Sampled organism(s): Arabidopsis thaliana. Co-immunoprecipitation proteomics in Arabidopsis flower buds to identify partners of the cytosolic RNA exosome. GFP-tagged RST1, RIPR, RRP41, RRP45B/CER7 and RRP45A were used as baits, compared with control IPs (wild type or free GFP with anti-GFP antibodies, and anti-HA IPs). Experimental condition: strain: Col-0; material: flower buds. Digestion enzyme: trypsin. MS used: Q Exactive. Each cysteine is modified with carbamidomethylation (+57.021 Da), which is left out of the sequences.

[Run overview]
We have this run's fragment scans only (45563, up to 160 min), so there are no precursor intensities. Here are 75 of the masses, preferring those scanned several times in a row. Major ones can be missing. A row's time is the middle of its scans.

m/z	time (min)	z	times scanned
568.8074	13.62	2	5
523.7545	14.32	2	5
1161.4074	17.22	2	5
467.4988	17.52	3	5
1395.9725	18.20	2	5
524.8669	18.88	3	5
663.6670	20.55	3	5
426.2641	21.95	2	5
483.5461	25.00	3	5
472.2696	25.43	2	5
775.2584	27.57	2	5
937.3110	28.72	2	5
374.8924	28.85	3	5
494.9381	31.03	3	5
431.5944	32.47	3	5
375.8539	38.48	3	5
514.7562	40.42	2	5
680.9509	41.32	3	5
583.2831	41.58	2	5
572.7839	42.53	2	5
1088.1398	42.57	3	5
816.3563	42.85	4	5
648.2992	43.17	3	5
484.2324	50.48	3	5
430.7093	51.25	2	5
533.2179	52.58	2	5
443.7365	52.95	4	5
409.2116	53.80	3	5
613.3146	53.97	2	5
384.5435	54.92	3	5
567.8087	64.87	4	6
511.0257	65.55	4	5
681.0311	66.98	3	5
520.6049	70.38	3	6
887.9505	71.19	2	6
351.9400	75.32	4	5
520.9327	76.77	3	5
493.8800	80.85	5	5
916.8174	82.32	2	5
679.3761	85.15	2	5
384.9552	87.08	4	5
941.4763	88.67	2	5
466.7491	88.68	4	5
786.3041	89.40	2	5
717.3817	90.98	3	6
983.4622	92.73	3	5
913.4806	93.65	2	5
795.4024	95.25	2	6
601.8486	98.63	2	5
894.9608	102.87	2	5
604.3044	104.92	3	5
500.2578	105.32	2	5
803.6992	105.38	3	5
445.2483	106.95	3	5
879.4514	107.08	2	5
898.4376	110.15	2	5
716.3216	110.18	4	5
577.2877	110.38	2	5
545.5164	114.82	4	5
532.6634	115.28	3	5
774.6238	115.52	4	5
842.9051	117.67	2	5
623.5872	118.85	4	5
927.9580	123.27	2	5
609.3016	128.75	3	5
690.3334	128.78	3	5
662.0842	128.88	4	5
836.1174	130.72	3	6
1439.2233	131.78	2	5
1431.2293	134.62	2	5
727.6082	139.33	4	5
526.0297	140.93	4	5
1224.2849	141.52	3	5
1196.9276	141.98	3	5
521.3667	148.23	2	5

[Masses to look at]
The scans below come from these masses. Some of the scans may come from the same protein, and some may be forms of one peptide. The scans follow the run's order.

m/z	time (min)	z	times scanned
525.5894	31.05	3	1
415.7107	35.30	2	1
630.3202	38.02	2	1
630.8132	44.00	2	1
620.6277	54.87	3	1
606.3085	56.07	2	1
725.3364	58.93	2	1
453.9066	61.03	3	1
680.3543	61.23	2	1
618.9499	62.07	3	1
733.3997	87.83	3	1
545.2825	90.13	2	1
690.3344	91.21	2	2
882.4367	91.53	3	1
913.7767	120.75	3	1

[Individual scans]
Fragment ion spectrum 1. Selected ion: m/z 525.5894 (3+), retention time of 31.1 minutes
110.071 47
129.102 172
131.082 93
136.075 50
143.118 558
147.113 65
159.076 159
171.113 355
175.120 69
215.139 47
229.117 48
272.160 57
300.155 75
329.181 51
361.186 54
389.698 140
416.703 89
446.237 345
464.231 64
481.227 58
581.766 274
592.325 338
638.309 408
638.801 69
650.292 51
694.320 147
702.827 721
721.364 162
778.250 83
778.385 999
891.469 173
Assigned peaks: a2 143.118 | b2 171.113 | y1 175.120 | VE internal 229.117 | a3 272.160 | b3 300.155 | y3 361.186 | y7++ 416.703 | y8++ 481.227 | y10++ 581.766 | y11++ 638.309 | y12-NH3++ 694.320 | y12++ 702.827
Peptide call: AVELNSENNSRGER (near certain, 99%)
Likely interfering peptide: SAIGEGMTRK/2 at m/z 525.27, with y1 147.113 | b2 159.076 | b4 329.181 | y5 592.325 | y6 721.364 | y7 778.385 | y8 891.469

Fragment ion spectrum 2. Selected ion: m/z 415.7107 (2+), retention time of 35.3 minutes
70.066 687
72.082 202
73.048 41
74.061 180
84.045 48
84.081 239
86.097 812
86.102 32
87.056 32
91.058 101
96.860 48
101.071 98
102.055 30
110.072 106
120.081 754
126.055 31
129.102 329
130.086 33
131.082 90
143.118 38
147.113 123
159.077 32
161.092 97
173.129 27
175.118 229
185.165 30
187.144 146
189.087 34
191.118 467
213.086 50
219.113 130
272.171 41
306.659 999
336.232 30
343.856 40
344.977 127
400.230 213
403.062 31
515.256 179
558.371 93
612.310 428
Assigned peaks: Imm-P 70.066 | Imm-Q-NH3 84.045 | Imm-Q 101.071 | Imm-F 120.081 | y1 175.118 | a2 191.118 | PD internal 213.086 | b2 219.113 | y2 272.171 | y5++ 306.659 | y3 400.230 | y4 515.256 | y5 612.310
Peptide call: FAPDQPR (near certain, 99%)

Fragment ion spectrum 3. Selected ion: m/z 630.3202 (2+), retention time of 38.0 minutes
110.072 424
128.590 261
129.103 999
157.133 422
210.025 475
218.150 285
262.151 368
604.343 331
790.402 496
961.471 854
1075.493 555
Assigned peaks: a2 157.133 | y2 262.151 | y5 604.343 | y7 790.402 | y9 961.471 | y10 1075.493
Peptide call: IANGNGEQTLSR (very likely, 90%)

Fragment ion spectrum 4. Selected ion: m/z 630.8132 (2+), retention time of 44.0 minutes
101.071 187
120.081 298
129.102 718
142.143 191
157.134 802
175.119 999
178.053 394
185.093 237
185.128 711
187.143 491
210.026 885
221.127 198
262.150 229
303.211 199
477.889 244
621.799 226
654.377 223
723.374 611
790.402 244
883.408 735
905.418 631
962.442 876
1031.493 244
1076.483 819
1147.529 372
Relative to scan 3, this peptide measures about 0.99 Da heavier. Shared peaks include scan 3's y2 and y7. Shifted by that mass: scan 3's y9 to 962.442, y10 to 1076.483.
Assigned peaks: Imm-Q 101.071 | a2 157.134 | y1 175.119 | b2 185.128 | y2 262.150 | precursor-H2O++ 621.799 | y7 790.402 | y8 905.418 | y9 962.442 | y10 1076.483 | y11 1147.529
Peptide call: IANGN[Deamidated]GEQTLSR (near certain, 98%)

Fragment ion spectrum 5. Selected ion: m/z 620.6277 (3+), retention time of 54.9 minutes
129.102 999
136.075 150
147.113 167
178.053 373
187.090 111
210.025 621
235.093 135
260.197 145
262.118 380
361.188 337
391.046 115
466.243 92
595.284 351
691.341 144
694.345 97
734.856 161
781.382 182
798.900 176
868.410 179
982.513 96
Assigned peaks: Imm-Y 136.075 | b3-H2O++ 187.090 | a2 235.093 | y3 466.243 | y4 595.284 | y5 694.345 | y12++ 734.856 | y6 781.382 | y13++ 798.900 | y7 868.410
Peptide call: MMKEVEDKSSVEYQR as its M+1 isotope (near certain, 99%)

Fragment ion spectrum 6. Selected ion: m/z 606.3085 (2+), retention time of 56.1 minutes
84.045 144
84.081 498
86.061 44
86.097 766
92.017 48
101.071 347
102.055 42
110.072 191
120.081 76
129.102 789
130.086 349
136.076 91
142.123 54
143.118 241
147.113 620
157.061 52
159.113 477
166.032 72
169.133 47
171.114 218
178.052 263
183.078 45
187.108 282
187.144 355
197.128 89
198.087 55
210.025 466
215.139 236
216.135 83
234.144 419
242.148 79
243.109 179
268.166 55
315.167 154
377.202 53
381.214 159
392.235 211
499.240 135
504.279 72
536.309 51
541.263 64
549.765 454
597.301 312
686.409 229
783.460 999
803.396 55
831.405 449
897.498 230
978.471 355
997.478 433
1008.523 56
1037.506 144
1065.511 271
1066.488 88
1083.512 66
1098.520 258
Assigned peaks: Imm-E-H2O 84.045 | Imm-K-NH3 84.081 | Imm-L/I 86.097 | Imm-E 102.055 | Imm-F 120.081 | y1-H2O 129.102 | y1-NH3 130.086 | y1 147.113 | a2 187.144 | b2-H2O 197.128 | b2 215.139 | y2-H2O 216.135 | y2 234.144 | b3-H2O 268.166 | y3 381.214 | y8++ 499.240 | y9++ 549.765 | precursor-H2O++ 597.301 | b7 831.405 | b8 978.471 | y8 997.478 | a9 1037.506 | b9 1065.511 | y9 1098.520
Peptide call: LTAMREEFSK (near certain, 99%)

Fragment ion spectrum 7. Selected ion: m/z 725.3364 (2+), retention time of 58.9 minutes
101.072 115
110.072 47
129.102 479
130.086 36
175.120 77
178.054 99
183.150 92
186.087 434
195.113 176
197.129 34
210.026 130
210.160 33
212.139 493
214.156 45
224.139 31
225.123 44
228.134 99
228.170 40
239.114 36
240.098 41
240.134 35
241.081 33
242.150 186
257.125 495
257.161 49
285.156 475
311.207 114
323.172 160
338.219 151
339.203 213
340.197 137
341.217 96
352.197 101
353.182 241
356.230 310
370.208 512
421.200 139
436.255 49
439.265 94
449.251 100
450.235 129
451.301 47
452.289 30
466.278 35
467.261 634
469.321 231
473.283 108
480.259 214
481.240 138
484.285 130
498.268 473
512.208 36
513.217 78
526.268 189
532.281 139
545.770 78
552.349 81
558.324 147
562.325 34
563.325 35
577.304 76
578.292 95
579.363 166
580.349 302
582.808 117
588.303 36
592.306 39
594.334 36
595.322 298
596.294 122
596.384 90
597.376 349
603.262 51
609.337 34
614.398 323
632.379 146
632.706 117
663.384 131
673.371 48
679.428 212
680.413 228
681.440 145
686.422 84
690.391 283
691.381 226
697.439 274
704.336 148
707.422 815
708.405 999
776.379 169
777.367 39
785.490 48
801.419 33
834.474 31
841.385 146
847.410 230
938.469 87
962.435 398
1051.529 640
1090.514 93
Assigned peaks: Imm-Q 101.072 | y1 175.120 | b2-H2O 241.081 | y4 473.283 | y10++ 545.770 | y5 588.303 | y11++ 596.294 | b5 603.262 | y7 776.379 | y8 847.410 | y9 962.435
Peptide call: [Acetyl]-TDTKDAGMDAVQR (very likely, 90%)

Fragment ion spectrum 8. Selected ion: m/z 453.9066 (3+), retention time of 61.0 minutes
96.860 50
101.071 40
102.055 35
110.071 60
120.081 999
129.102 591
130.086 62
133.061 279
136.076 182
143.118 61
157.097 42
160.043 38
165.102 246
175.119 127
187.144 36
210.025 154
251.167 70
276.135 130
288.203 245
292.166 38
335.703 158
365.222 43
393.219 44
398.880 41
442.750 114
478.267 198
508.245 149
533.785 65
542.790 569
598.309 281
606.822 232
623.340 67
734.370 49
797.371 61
Assigned peaks: Imm-Q 101.071 | Imm-E 102.055 | Imm-F 120.081 | y1 175.119 | b2 276.135 | y2 288.203 | y5++ 335.703 | y6++ 393.219 | y7++ 442.750 | y8++ 478.267 | y9-H2O++ 533.785 | y9++ 542.790 | y10-NH3++ 598.309 | y10++ 606.822
Peptide call: FQEAVDRPEIR (near certain, 99%)

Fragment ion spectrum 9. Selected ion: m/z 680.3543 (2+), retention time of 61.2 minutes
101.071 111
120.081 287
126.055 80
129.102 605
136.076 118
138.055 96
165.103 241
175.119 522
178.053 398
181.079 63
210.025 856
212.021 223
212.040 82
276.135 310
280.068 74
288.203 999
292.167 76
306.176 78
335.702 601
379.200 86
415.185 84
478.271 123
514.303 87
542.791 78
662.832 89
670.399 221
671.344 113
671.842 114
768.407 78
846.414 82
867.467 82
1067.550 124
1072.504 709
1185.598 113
The same neutral mass as scan 8, in a different charge state and at about the same time. Recurring here: that scan's b2, y1, y2, y5++, y8++ and y9++.
Assigned peaks: Imm-Q 101.071 | Imm-F 120.081 | y1 175.119 | b2 276.135 | y2 288.203 | y5++ 335.702 | EAVD internal 415.185 | y8++ 478.271 | y4 514.303 | y9++ 542.791 | y5 670.399 | precursor-H2O++ 671.344 | precursor-NH3++ 671.842 | y6-NH3 768.407 | b7 846.414 | y7-NH3 867.467 | y9-NH3 1067.550 | b9 1072.504 | b10 1185.598
Peptide call: FQEAVDRPEIR (near certain, 99%)

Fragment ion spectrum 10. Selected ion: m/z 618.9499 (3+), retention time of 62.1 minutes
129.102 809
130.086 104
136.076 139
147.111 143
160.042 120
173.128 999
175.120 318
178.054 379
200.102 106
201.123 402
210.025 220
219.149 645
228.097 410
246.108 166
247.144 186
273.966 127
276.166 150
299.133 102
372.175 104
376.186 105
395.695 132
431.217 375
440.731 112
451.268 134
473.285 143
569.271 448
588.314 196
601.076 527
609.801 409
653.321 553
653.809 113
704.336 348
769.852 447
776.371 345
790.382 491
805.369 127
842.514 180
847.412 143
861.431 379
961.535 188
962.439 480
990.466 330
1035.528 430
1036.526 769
Against scan 7, the neutral mass is about 405.17 Da heavier. The peaks in common include scan 7's y1, y4, y5, y7, y8 and y9.
Assigned peaks: y1 175.120 | b3-H2O 228.097 | b3 246.108 | b4-H2O 299.133 | y4 473.285 | y5 588.314 | y12++ 653.809 | y13++ 704.336 | y14++ 769.852 | y7 776.371 | y15++ 805.369 | y8 847.412 | y9 962.439
Peptide call: SGTAMTDTKDAGMDAVQR (near certain, 99%)

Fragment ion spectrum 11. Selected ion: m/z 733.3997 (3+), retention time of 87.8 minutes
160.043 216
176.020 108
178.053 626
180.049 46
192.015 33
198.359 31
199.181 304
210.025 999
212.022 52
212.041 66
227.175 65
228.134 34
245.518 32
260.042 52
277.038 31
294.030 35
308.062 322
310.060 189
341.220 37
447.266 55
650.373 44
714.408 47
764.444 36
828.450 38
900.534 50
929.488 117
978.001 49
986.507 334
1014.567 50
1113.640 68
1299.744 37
Assigned peaks: a2 199.181 | b2 227.175 | b3 341.220 | y4 447.266 | y12++ 650.373 | y13++ 714.408 | y15++ 828.450 | y8 900.534 | y17++ 929.488 | y18-NH3++ 978.001 | y18++ 986.507 | y9 1014.567 | y10 1113.640 | y12 1299.744
Peptide call: IINSDEVQSVVNPIKDGSKR (very likely, 90%)

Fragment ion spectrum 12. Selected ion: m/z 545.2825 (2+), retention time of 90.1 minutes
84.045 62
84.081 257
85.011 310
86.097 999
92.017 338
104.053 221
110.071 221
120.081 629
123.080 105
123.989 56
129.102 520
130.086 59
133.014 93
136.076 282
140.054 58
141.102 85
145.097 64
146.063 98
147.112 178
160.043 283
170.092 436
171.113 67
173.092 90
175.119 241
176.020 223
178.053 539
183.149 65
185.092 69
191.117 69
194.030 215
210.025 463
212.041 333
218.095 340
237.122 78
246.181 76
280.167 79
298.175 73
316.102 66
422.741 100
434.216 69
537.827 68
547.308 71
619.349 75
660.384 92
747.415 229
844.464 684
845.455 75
Assigned peaks: Imm-Q-NH3 84.045 | Imm-L/I 86.097 | Imm-M 104.053 | y1 175.119 | a2 218.095 | PSL-H2O internal 280.167 | PSL internal 298.175 | y7++ 422.741 | y3 434.216 | y4 547.308 | y5 660.384 | y6 747.415 | y7 844.464
Peptide call: NMPSLIMQR (near certain, 99%)

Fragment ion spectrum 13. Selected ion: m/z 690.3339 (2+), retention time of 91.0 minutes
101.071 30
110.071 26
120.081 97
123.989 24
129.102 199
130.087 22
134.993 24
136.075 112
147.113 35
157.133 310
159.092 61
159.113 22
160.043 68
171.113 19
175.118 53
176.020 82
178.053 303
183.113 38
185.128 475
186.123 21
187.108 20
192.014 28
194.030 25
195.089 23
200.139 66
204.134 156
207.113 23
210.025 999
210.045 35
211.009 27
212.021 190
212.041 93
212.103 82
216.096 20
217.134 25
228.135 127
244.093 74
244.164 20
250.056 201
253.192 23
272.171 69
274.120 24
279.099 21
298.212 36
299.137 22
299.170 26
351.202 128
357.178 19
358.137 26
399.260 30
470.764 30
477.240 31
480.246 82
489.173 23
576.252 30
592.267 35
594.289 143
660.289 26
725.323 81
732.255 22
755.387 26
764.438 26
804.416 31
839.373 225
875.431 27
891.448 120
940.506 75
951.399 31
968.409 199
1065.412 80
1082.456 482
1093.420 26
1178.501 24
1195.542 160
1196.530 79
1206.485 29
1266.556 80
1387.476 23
Assigned peaks: Imm-F 120.081 | y1-H2O 129.102 | y1-NH3 130.087 | y1 147.113 | a2 157.133 | b2 185.128 | y2-H2O 186.123 | y2-NH3 187.108 | IN-CO internal 200.139 | y2 204.134 | NE-CO internal 216.096 | IN internal 228.135 | NE internal 244.093 | b3 298.212 | AIN internal 299.170 | y3 351.202 | INE internal 357.178 | NEN internal 358.137 | y4 480.246 | NENM internal 489.173 | y5 594.289 | y6 725.323 | y7 839.373 | y8 968.409 | y9 1082.456 | y10 1195.542
Peptide call: IAINENMNEFGK (near certain, 99%)

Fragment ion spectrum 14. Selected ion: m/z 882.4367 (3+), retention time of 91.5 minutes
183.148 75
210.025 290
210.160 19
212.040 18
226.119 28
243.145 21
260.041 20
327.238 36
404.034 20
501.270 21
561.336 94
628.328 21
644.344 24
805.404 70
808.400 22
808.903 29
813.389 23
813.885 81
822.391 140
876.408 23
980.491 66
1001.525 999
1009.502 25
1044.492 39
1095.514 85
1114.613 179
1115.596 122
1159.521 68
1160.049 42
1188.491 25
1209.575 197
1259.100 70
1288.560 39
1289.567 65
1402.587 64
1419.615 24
Assigned peaks: no ion series assigned
Peptide call: unidentified
Part of the spectrum fits: KVVEGDSAEEDENKLPVEDIVSSR/3 at m/z 882.11, with b3 327.238 | y5 561.336 | b6 628.328 | y7 805.404 | y9 1001.525 | y10 1114.613 | b12 1288.560

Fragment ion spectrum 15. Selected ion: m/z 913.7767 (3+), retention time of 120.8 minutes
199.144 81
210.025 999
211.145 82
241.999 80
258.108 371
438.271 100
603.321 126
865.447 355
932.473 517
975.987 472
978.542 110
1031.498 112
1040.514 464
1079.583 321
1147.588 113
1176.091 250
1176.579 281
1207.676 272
Assigned peaks: b3 258.108 | y6 603.321 | y8 865.447 | y17++ 932.473 | y18++ 975.987 | y9 978.542 | y19-H2O++ 1031.498 | y19++ 1040.514 | y10 1079.583 | y21++ 1147.588 | y22++ 1176.091 | y11 1207.676
Peptide call: AGEMGTLESPDDESIKTLYVGGLNSR (very likely, 90%)

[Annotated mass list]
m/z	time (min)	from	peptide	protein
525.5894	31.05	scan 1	AVELNSENNSRGER	CALS3
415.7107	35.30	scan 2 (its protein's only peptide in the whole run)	FAPDQPR	ALS (rests on one peptide)
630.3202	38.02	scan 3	IANGNGEQTLSR	CALS3 (or a close relative)
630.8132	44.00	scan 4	IANGN[Deamidated]GEQTLSR	CALS3 (or a close relative)
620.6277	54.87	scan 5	MMKEVEDKSSVEYQR as its M+1 isotope	At1g80930/F23A5_23 (Q9SAG7)
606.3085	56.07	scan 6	LTAMREEFSK	CAC3
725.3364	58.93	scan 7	[Acetyl]-TDTKDAGMDAVQR	IPP2
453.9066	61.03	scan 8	FQEAVDRPEIR	CAC3
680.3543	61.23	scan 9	FQEAVDRPEIR	CAC3
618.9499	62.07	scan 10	SGTAMTDTKDAGMDAVQR	IPP2
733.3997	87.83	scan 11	IINSDEVQSVVNPIKDGSKR	RPL4D
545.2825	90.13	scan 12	NMPSLIMQR	At1g80930/F23A5_23 (Q9SAG7)
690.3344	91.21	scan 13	IAINENMNEFGK	CAC3
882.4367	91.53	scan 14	unknown	-
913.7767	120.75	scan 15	AGEMGTLESPDDESIKTLYVGGLNSR	At1g07360

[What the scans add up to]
- Scans 1, 3 and 4: 2 peptides of Callose synthase 3 (CALS3, Q9LXT9). These scans cover residues 1200-1213 and 1488-1499 of its 1955 residues. 1 of the peptides could also come from a close relative.
- Scans 5 and 12: 2 peptides of At1g80930/F23A5_23 (At1g80930, Q9SAG7). These scans cover residues 342-356 and 844-852 of its 900 residues.
- Scans 6, 8, 9 and 13: 3 peptides of Acetyl-coenzyme A carboxylase carboxyl transferase subunit alpha, chloroplastic (CAC3, Q9LD43). These scans cover residues 377-388, 491-500 and 566-576 of its 769 residues.
- Scans 7 and 10: 2 peptides of Isopentenyl-diphosphate Delta-isomerase II, chloroplastic (IPP2, Q42553). These scans cover residues 48-65 of its 284 residues.